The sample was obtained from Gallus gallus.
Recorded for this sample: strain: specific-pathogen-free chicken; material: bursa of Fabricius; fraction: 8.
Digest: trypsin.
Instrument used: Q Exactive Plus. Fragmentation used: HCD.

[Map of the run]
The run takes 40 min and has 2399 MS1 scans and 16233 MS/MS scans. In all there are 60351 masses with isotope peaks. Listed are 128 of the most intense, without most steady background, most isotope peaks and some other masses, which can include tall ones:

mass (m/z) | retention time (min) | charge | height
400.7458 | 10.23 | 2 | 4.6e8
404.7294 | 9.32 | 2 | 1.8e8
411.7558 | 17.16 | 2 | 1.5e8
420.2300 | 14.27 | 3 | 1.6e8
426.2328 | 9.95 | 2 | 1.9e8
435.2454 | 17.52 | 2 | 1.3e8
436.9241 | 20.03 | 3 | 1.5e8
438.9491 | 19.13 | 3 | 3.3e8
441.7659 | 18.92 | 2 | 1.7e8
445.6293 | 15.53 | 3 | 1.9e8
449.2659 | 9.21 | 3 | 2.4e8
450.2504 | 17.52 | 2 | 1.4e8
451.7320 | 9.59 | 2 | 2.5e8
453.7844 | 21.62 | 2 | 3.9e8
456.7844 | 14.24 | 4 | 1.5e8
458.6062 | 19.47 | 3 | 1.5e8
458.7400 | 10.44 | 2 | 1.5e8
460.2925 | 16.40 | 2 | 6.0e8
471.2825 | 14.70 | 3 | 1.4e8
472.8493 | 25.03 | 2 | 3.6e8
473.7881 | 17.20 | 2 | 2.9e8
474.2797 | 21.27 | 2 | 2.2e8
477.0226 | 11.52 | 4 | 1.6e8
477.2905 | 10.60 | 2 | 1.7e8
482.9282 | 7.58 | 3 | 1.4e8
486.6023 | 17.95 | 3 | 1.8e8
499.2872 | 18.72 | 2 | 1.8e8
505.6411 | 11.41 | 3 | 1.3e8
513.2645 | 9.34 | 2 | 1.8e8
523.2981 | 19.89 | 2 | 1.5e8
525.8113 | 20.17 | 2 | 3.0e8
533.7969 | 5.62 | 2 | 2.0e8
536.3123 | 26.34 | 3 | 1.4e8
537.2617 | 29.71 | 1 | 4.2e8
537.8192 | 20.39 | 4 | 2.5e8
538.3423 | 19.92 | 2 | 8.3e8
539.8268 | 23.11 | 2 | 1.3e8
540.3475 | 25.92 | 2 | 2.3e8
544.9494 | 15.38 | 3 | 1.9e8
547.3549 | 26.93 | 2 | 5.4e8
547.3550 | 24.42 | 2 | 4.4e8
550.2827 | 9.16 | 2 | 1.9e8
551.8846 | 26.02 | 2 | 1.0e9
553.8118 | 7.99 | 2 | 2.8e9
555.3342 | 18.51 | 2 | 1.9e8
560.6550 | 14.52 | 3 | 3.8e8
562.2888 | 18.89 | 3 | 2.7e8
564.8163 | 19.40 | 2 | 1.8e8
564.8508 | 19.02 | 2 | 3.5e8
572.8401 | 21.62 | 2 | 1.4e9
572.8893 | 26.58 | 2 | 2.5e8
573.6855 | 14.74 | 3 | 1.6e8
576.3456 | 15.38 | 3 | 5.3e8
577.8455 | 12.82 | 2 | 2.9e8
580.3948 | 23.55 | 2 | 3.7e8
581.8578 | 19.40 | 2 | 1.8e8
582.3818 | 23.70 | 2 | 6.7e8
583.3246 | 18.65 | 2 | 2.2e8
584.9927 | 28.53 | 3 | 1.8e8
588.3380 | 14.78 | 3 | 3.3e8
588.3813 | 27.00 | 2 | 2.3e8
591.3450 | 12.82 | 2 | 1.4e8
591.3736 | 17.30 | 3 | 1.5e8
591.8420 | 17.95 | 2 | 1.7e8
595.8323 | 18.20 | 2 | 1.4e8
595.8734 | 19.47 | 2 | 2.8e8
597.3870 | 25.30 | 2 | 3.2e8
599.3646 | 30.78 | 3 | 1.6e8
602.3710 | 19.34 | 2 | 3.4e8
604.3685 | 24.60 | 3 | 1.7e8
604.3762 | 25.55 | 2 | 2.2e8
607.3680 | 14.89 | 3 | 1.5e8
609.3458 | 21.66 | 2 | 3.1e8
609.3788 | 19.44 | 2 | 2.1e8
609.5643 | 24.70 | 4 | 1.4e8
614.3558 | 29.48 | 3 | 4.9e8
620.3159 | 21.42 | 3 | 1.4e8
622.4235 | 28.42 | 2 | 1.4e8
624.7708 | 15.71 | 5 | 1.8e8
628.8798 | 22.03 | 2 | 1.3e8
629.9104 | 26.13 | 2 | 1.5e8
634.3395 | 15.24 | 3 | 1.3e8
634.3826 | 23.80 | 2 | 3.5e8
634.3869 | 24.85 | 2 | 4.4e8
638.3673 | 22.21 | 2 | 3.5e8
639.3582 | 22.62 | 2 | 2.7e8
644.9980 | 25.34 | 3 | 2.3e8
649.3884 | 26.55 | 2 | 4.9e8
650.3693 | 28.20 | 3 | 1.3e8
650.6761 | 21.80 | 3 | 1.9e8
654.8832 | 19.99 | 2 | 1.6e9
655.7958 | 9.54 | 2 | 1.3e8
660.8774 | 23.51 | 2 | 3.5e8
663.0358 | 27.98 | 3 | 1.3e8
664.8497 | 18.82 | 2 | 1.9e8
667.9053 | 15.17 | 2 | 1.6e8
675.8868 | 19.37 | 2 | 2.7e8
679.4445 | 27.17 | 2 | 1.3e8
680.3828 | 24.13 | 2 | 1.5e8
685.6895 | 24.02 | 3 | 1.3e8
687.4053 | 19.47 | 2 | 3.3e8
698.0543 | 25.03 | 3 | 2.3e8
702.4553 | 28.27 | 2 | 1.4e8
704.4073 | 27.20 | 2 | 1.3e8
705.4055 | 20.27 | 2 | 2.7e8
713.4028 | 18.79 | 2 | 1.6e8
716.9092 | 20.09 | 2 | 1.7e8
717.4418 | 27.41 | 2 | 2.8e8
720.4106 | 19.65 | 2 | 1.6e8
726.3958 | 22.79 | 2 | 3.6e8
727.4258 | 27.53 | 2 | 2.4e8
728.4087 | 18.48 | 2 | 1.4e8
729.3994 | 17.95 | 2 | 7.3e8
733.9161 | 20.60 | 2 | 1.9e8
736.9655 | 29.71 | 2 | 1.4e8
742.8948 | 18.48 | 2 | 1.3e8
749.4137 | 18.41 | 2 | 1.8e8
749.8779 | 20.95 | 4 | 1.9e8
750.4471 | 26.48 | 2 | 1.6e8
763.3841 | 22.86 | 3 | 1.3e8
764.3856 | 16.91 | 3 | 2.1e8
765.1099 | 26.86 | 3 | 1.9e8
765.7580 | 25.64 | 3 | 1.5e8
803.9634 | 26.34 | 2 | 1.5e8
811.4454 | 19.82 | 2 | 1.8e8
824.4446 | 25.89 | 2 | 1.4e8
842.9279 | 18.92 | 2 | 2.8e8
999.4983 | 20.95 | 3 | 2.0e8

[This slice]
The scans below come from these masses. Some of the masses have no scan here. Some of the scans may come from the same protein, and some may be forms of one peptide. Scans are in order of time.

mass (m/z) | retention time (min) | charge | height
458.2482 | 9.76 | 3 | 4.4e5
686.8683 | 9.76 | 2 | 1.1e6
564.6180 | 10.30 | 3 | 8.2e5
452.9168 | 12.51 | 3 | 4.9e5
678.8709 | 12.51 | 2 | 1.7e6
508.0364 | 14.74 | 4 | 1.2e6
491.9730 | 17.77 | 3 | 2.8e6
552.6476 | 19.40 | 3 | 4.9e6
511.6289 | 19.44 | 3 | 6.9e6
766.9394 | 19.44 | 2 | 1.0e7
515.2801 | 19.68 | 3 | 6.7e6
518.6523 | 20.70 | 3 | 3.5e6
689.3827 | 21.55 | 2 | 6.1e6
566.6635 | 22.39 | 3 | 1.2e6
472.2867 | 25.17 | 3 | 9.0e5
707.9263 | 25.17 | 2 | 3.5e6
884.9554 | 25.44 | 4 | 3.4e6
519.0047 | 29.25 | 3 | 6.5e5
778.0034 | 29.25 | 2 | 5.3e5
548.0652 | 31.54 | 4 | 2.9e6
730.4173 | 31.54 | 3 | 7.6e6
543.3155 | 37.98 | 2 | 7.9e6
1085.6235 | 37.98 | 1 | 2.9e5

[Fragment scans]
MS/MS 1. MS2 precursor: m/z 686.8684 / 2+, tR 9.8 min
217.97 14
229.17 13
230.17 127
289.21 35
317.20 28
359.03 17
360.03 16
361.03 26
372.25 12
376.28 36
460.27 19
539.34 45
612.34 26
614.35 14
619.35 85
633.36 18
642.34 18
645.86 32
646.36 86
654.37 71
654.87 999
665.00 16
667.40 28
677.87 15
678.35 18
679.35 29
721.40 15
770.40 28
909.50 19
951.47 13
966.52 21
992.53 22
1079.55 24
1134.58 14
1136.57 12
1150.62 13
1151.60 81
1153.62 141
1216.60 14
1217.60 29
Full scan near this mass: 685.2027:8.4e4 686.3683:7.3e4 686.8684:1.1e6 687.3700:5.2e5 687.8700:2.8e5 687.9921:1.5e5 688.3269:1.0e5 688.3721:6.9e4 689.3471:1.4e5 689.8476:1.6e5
Peak assignments:
m/z 230.17: intact tag
m/z 289.21: a1
m/z 317.20: b1
m/z 376.28: y1
m/z 539.34: y2
m/z 642.34: b4-CH4SO
m/z 654.87: prec-CH4SO^2
m/z 667.40: y3
m/z 677.87: prec-H2O^2
m/z 678.35: prec-NH3^2
m/z 770.40: b5-CH4SO
m/z 909.50: y5
Top hit: [TMT6plex]-SM[Oxidation]NQQYK[TMT6plex] 90%
Protein: Flavin-containing monooxygenase (FMO3, A0A8V0YM84)

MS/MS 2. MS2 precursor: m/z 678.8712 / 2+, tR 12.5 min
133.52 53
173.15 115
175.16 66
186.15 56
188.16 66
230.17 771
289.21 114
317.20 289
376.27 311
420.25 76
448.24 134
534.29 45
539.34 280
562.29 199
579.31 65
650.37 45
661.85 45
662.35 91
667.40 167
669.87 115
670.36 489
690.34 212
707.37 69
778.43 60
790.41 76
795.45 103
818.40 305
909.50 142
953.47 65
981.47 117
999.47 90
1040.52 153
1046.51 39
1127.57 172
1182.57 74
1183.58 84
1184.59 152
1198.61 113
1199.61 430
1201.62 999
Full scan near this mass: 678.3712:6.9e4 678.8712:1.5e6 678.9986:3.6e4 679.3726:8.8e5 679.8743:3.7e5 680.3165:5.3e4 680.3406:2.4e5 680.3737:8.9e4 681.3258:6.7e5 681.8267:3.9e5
Against scan 1, the neutral mass is about 15.99 Da lighter. The peaks in common include that scan's b1, y1, y2, y3 and y5.
Peak assignments:
m/z 230.17: intact tag
m/z 289.21: a1
m/z 317.20: b1
m/z 376.27: y1
m/z 420.25: a2
m/z 448.24: b2
m/z 534.29: a3
m/z 539.34: y2
m/z 562.29: b3
m/z 650.37: y3-NH3
m/z 662.35: a4
m/z 667.40: y3
m/z 669.87: prec-H2O^2
m/z 670.36: prec-NH3^2
m/z 690.34: b4
m/z 778.43: y4-NH3
m/z 790.41: a5
m/z 795.45: y4
m/z 818.40: b5
m/z 909.50: y5
m/z 953.47: a6
m/z 981.47: b6
Top hit: [TMT6plex]-SMNQQYK[TMT6plex] 99%
Protein: Flavin-containing monooxygenase (FMO3, A0A8V0YM84)

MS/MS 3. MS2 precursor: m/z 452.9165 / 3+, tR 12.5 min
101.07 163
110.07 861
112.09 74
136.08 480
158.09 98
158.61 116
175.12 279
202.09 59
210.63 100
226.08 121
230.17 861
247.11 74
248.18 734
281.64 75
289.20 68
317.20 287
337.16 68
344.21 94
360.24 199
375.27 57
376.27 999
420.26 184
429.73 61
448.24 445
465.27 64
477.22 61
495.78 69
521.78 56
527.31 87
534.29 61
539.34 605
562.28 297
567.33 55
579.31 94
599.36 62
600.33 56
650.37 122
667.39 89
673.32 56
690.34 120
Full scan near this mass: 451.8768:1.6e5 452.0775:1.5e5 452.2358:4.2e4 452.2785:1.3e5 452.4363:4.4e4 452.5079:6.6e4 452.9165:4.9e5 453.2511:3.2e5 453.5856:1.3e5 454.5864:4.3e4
The same neutral mass as scan 2, in a different charge state and at about the same time. Shared peaks include that scan's b1, b2, b3, b4, y1, y2 and y3.
Peak assignments:
m/z 101.07: imm(Q)
m/z 136.08: imm(Y)
m/z 230.17: intact tag
m/z 289.20: a1
m/z 317.20: b1
m/z 376.27: y1
m/z 448.24: b2
m/z 534.29: a3
m/z 539.34: y2
m/z 562.28: b3
m/z 650.37: y3-NH3
m/z 667.39: y3
m/z 673.32: b4-NH3
m/z 690.34: b4
Top hit: [TMT6plex]-SMNQQYK[TMT6plex] 99%
Protein: Flavin-containing monooxygenase (FMO3, A0A8V0YM84)

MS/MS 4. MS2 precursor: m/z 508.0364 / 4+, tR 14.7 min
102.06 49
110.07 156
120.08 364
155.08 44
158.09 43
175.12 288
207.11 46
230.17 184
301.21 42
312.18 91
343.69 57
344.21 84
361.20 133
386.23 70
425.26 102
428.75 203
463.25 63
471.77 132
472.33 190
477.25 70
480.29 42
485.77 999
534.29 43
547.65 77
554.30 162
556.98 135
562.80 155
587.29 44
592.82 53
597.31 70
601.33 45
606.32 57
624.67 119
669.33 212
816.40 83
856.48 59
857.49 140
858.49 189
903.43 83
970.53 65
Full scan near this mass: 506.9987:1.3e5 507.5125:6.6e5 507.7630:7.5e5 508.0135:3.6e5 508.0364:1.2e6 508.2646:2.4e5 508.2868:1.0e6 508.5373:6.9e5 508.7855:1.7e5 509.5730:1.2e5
Peak assignments:
m/z 102.06: imm(E)
m/z 158.09: y1-NH3
m/z 175.12: y1
m/z 230.17: intact tag
m/z 301.21: b1
m/z 361.20: y2
m/z 534.29: b7-H2O^2
m/z 556.98: b10^3
m/z 587.29: y4
m/z 592.82: y7-NH3^2
m/z 601.33: y7^2
Top hit: [TMT6plex]-AREELQEK[TMT6plex]PEWR 90%
Protein: Alpha tocopherol transfer protein like (TTPAL, A0A8V0ZRU8)
Another precursor seems to contribute: [TMT6plex]-RGENLGNPGSFDELHR/4 at m/z 507.51, with y2 312.18, y3 425.26, y4 554.30, y5 669.33, y6 816.40, b6 856.48, y7 903.43, b7 970.53

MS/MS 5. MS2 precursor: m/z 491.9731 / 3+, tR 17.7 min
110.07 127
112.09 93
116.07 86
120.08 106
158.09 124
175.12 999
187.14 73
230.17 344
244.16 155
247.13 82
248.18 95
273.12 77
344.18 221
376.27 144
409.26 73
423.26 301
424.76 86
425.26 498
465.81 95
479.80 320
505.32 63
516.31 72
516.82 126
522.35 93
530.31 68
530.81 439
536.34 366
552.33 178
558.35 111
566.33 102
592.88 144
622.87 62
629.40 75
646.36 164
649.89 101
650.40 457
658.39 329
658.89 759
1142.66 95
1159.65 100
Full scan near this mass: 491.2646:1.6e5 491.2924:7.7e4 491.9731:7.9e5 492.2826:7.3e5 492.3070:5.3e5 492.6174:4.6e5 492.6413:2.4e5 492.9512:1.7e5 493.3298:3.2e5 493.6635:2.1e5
Peak assignments:
m/z 112.09: imm(R-NH3)
m/z 158.09: y1-NH3
m/z 175.12: y1
m/z 230.17: intact tag
m/z 273.12: y2-NH3
m/z 423.26: b3^2
m/z 479.80: b4^2
m/z 516.31: y4
m/z 536.34: b5^2
m/z 558.35: y7^2
m/z 592.88: b6^2
m/z 629.40: y5
m/z 650.40: b7^2
Top hit: [TMT6plex]-EK[TMT6plex]EILIDR 90%; else [TMT6plex]-EK[TMT6plex]ELLIDR 10%
Protein: Myosin IXB (MYO9B, A0A8V1AFP8)

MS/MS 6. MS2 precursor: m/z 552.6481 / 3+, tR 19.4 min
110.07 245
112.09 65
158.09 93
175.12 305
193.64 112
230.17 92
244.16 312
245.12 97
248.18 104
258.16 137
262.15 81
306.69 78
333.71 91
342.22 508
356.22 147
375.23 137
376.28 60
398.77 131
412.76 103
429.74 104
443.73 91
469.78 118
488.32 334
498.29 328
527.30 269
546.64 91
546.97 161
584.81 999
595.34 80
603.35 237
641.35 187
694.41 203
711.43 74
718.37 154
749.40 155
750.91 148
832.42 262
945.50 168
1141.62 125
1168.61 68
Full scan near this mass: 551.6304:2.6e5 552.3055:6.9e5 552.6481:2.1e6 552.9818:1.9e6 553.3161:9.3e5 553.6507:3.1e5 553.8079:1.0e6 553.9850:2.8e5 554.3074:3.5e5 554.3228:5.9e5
Peak assignments:
m/z 112.09: imm(R-NH3)
m/z 158.09: y1-NH3
m/z 175.12: y1
m/z 193.64: b1^2
m/z 230.17: intact tag
m/z 245.12: y2-NH3
m/z 258.16: b2^2
m/z 262.15: y2
m/z 306.69: b3^2
m/z 356.22: b4^2
m/z 375.23: y3
m/z 412.76: b5^2
m/z 469.78: b6^2
m/z 488.32: y4
m/z 498.29: b2-NH3
m/z 527.30: b7^2
m/z 546.64: prec-H2O^3
m/z 546.97: prec-NH3^3
m/z 584.81: b8^2
m/z 595.34: b3-NH3
m/z 603.35: y5
m/z 641.35: b9^2
m/z 694.41: b4-NH3
m/z 711.43: b4
m/z 718.37: y6
m/z 832.42: y7
m/z 945.50: y8
m/z 1141.62: y10
m/z 1168.61: b8
Top hit: [TMT6plex]-REPVLNDDILSR 99%
Protein: Flavin-containing monooxygenase (FMO3, A0A8V0YM84)

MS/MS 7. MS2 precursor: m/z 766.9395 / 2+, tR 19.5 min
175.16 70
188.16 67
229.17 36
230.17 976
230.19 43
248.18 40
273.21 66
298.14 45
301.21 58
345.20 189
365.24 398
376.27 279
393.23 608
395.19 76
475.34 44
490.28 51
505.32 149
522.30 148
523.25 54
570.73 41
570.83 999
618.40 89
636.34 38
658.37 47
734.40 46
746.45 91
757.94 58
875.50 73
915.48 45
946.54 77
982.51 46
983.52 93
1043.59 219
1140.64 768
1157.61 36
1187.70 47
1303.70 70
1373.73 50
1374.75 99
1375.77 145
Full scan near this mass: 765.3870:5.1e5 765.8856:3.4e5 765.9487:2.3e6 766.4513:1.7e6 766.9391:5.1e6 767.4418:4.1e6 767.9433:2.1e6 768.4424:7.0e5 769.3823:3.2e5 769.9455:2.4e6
Peak assignments:
m/z 230.17: intact tag
m/z 298.14: internal-PAE
m/z 365.24: a1
m/z 376.27: y1
m/z 393.23: b1
m/z 395.19: internal-PPAE
m/z 490.28: b2
m/z 505.32: y2
m/z 522.30: y7^2
m/z 523.25: internal-PPAEQ
m/z 570.83: y8^2
m/z 618.40: y3
m/z 636.34: internal-PPAEQL
m/z 658.37: b4
m/z 746.45: y4
m/z 757.94: prec-H2O^2
m/z 875.50: y5
m/z 915.48: b6
m/z 946.54: y6
m/z 1043.59: y7
m/z 1140.64: y8
m/z 1157.61: b8
Top hit: [TMT6plex]-YPPAEQLEK[TMT6plex] 99%
Protein: Carboxypeptidase M (CPM, E1C041)

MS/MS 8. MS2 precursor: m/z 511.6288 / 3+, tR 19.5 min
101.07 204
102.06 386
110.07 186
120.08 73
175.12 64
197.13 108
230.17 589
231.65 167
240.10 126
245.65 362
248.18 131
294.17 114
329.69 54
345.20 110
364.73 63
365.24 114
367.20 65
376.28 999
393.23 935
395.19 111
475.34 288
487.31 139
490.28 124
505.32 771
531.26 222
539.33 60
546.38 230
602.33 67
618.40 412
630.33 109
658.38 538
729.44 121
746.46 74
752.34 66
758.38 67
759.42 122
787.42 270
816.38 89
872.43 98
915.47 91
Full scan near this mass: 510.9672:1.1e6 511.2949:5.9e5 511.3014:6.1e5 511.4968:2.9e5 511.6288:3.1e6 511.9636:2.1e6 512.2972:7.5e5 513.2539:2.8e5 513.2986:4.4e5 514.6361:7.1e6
Same neutral mass as scan 7, in a different charge state and at about the same time. Shared peaks include scan 7's b1, b2, b4, b6, y1, y2, y3 and y4.
Peak assignments:
m/z 101.07: imm(Q)
m/z 102.06: imm(E)
m/z 230.17: intact tag
m/z 364.73: y4-H2O^2
m/z 365.24: a1
m/z 376.28: y1
m/z 393.23: b1
m/z 395.19: internal-PPAE
m/z 487.31: y2-H2O
m/z 490.28: b2
m/z 505.32: y2
m/z 618.40: y3
m/z 658.38: b4
m/z 729.44: y4-NH3
m/z 746.46: y4
m/z 759.42: a5
m/z 787.42: b5
m/z 915.47: b6
Top hit: [TMT6plex]-YPPAEQLEK[TMT6plex] 99%
Protein: Carboxypeptidase M (CPM, E1C041)

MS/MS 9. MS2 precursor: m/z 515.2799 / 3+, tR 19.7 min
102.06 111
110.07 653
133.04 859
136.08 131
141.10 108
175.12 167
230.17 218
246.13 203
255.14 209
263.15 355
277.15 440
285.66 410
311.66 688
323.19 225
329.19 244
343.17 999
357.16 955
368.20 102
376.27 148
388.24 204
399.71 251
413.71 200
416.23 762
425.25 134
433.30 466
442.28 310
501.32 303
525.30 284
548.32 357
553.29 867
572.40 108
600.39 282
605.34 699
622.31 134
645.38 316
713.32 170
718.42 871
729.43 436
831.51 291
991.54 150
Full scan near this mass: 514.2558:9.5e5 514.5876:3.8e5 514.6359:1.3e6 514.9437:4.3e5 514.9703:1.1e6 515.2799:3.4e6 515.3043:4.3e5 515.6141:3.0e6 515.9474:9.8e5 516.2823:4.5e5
Peak assignments:
m/z 102.06: imm(E)
m/z 110.07: imm(H)
m/z 133.04: imm(C(cam))
m/z 136.08: imm(Y)
m/z 175.12: y1
m/z 230.17: intact tag
m/z 255.14: y2-NH3
m/z 277.15: b3^2
m/z 329.19: y3
m/z 357.16: b4^2
m/z 388.24: a2
m/z 413.71: b5^2
m/z 416.23: b2
m/z 425.25: y4-NH3
m/z 442.28: y4
m/z 525.30: a3
m/z 553.29: b3
m/z 605.34: y5
m/z 713.32: b4
m/z 718.42: y6
m/z 831.51: y7
m/z 991.54: y8
Top hit: [TMT6plex]-GEHC[Carbamidomethyl]ILYLGPR 99%
Protein: peptidylprolyl isomerase (FKBP5, A0A8V1AE18)
Another precursor seems to contribute: [TMT6plex]-TLGVEPAPDGK[TMT6plex]/3 at m/z 514.64, with y1 376.27, y2 433.30, b3 501.32, y3 548.32, b4 600.39, y4 645.38, b5 729.43

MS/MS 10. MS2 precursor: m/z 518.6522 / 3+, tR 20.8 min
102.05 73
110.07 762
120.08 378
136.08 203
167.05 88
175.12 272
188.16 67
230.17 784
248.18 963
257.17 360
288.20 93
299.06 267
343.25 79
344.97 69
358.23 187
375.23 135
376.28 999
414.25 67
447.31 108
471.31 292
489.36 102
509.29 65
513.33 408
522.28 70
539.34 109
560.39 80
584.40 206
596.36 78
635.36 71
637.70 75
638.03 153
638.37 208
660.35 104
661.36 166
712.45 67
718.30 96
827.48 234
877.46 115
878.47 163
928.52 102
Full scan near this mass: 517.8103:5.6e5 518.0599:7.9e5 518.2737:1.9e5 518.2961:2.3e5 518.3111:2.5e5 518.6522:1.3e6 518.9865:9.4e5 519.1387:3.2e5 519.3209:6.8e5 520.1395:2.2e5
Peak assignments:
m/z 110.07: imm(H)
m/z 230.17: intact tag
m/z 257.17: y2^2
m/z 358.23: b1
m/z 376.28: y1
m/z 471.31: b2
m/z 513.33: y2
m/z 584.40: b3
m/z 712.45: b4
m/z 827.48: b5
m/z 928.52: b6
Top hit: [TMT6plex]-QILQDTLHK[TMT6plex] 99%
Protein: Myosin IXB (MYO9B, A0A8V1AFP8)

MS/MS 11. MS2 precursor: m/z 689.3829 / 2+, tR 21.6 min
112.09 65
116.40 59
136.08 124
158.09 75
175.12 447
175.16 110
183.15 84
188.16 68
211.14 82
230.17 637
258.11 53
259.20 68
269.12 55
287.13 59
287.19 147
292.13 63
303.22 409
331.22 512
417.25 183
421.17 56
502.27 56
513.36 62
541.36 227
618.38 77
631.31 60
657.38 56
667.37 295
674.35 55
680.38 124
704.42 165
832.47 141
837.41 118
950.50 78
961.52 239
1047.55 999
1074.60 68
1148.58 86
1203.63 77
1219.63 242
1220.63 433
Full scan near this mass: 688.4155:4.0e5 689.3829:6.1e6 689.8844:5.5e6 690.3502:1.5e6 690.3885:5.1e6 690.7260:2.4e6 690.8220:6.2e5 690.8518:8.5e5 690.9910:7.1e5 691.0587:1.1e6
Peak assignments:
m/z 112.09: imm(R-NH3)
m/z 136.08: imm(Y)
m/z 158.09: y1-NH3
m/z 175.12: y1
m/z 183.15: internal-PL-CO
m/z 211.14: internal-PL
m/z 230.17: intact tag
m/z 258.11: internal-QE
m/z 287.13: y2-NH3
m/z 292.13: internal-YQ
m/z 303.22: a1
m/z 331.22: b1
m/z 417.25: y3
m/z 421.17: internal-YQE
m/z 502.27: internal-PLYQ
m/z 513.36: a3
m/z 541.36: b3
m/z 631.31: internal-PLYQE
m/z 674.35: y5
m/z 680.38: prec-H2O^2
m/z 704.42: b4
m/z 832.47: b5
m/z 837.41: y6
m/z 950.50: y7
m/z 961.52: b6
m/z 1047.55: y8
m/z 1074.60: b7
Top hit: [TMT6plex]-TPLYQELER 99%
Protein: Carboxypeptidase M (CPM, E1C041)

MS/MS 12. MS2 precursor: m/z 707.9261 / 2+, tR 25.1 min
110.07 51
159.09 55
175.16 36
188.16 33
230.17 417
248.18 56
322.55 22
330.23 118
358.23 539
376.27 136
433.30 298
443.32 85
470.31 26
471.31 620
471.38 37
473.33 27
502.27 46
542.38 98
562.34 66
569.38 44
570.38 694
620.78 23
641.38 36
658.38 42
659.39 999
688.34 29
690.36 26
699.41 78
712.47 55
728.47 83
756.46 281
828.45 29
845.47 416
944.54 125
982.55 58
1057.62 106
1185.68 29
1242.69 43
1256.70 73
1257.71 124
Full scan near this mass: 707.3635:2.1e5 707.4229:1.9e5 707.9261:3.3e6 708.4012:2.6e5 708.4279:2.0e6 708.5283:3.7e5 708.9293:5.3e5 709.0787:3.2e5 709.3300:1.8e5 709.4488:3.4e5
Peak assignments:
m/z 159.09: imm(W)
m/z 230.17: intact tag
m/z 330.23: a1
m/z 358.23: b1
m/z 376.27: y1
m/z 433.30: y2
m/z 443.32: a2
m/z 471.31: b2
m/z 542.38: a3
m/z 562.34: y3
m/z 570.38: b3
m/z 641.38: y4-H2O
m/z 659.39: y4
m/z 699.41: prec-NH3^2
m/z 728.47: a4
m/z 756.46: b4
m/z 828.45: y5-NH3
m/z 845.47: y5
m/z 944.54: y6
m/z 982.55: b6
m/z 1057.62: y7
Top hit: [TMT6plex]-QLVWPEGK[TMT6plex] 99%
Protein: Mannosyltransferase (ALG12, F1P077)

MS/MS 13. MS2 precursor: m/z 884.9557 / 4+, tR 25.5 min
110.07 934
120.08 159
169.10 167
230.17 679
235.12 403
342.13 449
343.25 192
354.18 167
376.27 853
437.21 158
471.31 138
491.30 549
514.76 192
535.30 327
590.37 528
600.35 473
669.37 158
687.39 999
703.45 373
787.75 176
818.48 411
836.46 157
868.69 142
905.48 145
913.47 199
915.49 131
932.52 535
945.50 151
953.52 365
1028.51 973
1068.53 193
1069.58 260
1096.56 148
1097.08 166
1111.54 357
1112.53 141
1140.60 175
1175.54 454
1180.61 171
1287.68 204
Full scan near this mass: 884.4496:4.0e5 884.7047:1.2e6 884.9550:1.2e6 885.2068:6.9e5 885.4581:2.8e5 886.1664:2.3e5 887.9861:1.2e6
Peak assignments:
m/z 110.07: imm(H)
m/z 120.08: imm(F)
m/z 169.10: internal-PA
m/z 230.17: intact tag
m/z 235.12: internal-PH
m/z 342.13: internal-PED
m/z 343.25: b1
m/z 354.18: internal-PAGQ
m/z 376.27: y1
m/z 437.21: internal-TPHT
m/z 471.31: b2
m/z 491.30: y2
m/z 535.30: y7^2
m/z 590.37: y3
m/z 600.35: b3
m/z 669.37: b4-H2O
m/z 687.39: b4
m/z 703.45: y4
m/z 818.48: y5
m/z 836.46: y13^2
m/z 913.47: b6
m/z 915.49: y6-NH3
m/z 932.52: y6
m/z 953.52: y15^2
m/z 1028.51: b7
m/z 1069.58: y7
m/z 1096.56: y18^2
m/z 1111.54: b8-CH4SO
m/z 1140.60: y8
m/z 1175.54: b8
m/z 1287.68: y9
Top hit: [TMT6plex]-LQESPEDM[Oxidation]PAGQTPHTVALFAHNDLVDK[TMT6plex] selected as M+2 99%
Protein: DNA replication licensing factor MCM4 (MCM4, E1C2U4)

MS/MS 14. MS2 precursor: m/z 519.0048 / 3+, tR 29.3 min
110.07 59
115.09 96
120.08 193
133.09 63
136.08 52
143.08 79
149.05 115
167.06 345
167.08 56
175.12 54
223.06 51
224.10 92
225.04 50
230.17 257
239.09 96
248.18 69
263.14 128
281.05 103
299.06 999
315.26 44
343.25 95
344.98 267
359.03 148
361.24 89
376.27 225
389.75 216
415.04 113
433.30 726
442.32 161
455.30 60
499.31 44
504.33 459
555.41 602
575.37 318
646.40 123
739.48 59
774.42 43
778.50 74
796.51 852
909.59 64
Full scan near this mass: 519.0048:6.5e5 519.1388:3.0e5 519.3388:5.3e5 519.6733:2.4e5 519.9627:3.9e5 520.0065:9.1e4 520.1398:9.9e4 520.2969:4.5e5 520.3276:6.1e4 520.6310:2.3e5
Peak assignments:
m/z 115.09: internal-AA-CO
m/z 143.08: internal-AA
m/z 230.17: intact tag
m/z 315.26: a1
m/z 343.25: b1
m/z 376.27: y1
m/z 433.30: y2
m/z 442.32: b2
m/z 504.33: y3
m/z 555.41: b3
m/z 575.37: y4
m/z 646.40: y5
m/z 739.48: b5
m/z 778.50: b6-H2O
m/z 796.51: b6
Top hit: [TMT6plex]-IVLPSGLAAAGK[TMT6plex] 99%
Protein: Coiled-coil domain-containing protein 93 (CCDC93, Q5ZKI4)

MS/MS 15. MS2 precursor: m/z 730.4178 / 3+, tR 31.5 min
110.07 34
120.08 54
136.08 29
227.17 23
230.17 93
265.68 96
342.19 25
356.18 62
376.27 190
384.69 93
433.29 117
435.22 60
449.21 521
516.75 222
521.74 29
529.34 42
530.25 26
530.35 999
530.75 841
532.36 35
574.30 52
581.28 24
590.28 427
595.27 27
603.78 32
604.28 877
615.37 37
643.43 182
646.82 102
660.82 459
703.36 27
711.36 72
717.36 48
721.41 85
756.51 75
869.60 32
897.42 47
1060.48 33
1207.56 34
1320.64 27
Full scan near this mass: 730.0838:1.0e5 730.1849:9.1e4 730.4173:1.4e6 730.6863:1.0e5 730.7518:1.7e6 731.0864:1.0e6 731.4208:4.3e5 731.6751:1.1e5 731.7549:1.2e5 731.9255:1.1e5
Peak assignments:
m/z 110.07: imm(H)
m/z 120.08: imm(F)
m/z 136.08: imm(Y)
m/z 227.17: internal-LL
m/z 230.17: intact tag
m/z 265.68: y3^2
m/z 356.18: b4^2
m/z 376.27: y1
m/z 384.69: b5^2
m/z 433.29: y2
m/z 449.21: b6^2
m/z 521.74: b7-H2O^2
m/z 530.35: y3
m/z 530.75: b7^2
m/z 574.30: b3
m/z 595.27: b8-H2O^2
m/z 604.28: b8^2
m/z 643.43: y4
m/z 660.82: b9^2
m/z 711.36: b4
m/z 717.36: b10^2
m/z 756.51: y5
m/z 869.60: y6
m/z 897.42: b6
m/z 1060.48: b7
m/z 1207.56: b8
m/z 1320.64: b9
Top hit: [TMT6plex]-TNEHGEYFLLLLPGK[TMT6plex] 99%
Protein: Carboxypeptidase M (CPM, E1C041)

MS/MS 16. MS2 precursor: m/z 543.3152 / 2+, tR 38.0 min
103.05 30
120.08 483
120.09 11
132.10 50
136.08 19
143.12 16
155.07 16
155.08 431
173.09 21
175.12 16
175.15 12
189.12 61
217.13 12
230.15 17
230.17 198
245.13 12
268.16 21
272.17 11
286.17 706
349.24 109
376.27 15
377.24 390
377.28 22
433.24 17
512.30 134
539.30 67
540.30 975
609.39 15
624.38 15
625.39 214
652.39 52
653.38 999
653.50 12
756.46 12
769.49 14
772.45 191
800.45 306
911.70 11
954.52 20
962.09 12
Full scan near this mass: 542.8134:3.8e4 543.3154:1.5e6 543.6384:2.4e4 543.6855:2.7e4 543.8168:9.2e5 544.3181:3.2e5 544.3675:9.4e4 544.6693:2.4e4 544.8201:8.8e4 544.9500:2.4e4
Peak assignments:
m/z 120.08: imm(F)
m/z 132.10: y1
m/z 136.08: imm(Y)
m/z 155.08: internal-PG
m/z 189.12: y2
m/z 217.13: internal-FP-CO
m/z 230.17: intact tag
m/z 245.13: internal-FP
m/z 268.16: y3-H2O
m/z 286.17: y3
m/z 349.24: a1
m/z 377.24: b1
m/z 433.24: y4
m/z 512.30: a2
m/z 540.30: b2
m/z 625.39: a3
m/z 653.38: b3
m/z 772.45: a4
m/z 800.45: b4
m/z 954.52: b6
Top hit: [TMT6plex]-FYLFPGL 99%
Protein: Caspase 1 (CASP1, A0A8V1AL60)

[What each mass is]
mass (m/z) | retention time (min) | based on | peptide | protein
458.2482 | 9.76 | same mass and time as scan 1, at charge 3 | [TMT6plex]-SM[Oxidation]NQQYK[TMT6plex] | FMO3
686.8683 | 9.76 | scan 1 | [TMT6plex]-SM[Oxidation]NQQYK[TMT6plex] | FMO3
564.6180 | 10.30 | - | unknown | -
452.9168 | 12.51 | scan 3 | [TMT6plex]-SMNQQYK[TMT6plex] | FMO3
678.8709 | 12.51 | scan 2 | [TMT6plex]-SMNQQYK[TMT6plex] | FMO3
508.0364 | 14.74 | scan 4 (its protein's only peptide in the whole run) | [TMT6plex]-AREELQEK[TMT6plex]PEWR | TTPAL (rests on one peptide)
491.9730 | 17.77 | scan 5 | [TMT6plex]-EK[TMT6plex]EILIDR | MYO9B
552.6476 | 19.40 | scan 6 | [TMT6plex]-REPVLNDDILSR | FMO3
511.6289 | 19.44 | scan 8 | [TMT6plex]-YPPAEQLEK[TMT6plex] | CPM
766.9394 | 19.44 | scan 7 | [TMT6plex]-YPPAEQLEK[TMT6plex] | CPM
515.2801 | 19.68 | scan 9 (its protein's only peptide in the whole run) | [TMT6plex]-GEHC[Carbamidomethyl]ILYLGPR | FKBP5 (rests on one peptide)
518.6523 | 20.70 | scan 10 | [TMT6plex]-QILQDTLHK[TMT6plex] | MYO9B
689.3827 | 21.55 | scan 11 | [TMT6plex]-TPLYQELER | CPM
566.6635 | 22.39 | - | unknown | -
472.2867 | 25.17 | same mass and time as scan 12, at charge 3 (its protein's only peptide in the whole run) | [TMT6plex]-QLVWPEGK[TMT6plex] | ALG12 (rests on one peptide)
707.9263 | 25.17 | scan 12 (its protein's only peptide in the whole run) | [TMT6plex]-QLVWPEGK[TMT6plex] | ALG12 (rests on one peptide)
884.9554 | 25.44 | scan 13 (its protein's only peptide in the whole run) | [TMT6plex]-LQESPEDM[Oxidation]PAGQTPHTVALFAHNDLVDK[TMT6plex] selected as M+2 | MCM4 (rests on one peptide)
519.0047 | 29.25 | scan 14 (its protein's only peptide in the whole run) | [TMT6plex]-IVLPSGLAAAGK[TMT6plex] | CCDC93 (rests on one peptide)
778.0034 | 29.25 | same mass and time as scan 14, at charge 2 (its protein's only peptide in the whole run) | [TMT6plex]-IVLPSGLAAAGK[TMT6plex] | CCDC93 (rests on one peptide)
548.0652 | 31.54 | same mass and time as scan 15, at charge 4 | [TMT6plex]-TNEHGEYFLLLLPGK[TMT6plex] | CPM
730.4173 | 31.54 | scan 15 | [TMT6plex]-TNEHGEYFLLLLPGK[TMT6plex] | CPM
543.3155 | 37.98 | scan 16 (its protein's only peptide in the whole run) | [TMT6plex]-FYLFPGL | CASP1 (rests on one peptide)
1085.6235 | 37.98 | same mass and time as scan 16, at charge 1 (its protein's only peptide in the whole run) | [TMT6plex]-FYLFPGL | CASP1 (rests on one peptide)

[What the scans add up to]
- Scans 1, 2, 3 and 6: 2 peptides of Flavin-containing monooxygenase (FMO3, A0A8V0YM84). These scans cover residues 380-386 and 401-412 of its 652 residues.
- Scans 5 and 10: 2 peptides of Myosin IXB (MYO9B, A0A8V1AFP8). These scans cover residues 970-978 and 2009-2016 of its 2069 residues.
- Scans 7, 8, 11 and 15: 3 peptides of Carboxypeptidase M (CPM, E1C041). These scans cover residues 290-298, 348-362 and 412-420 of its 443 residues.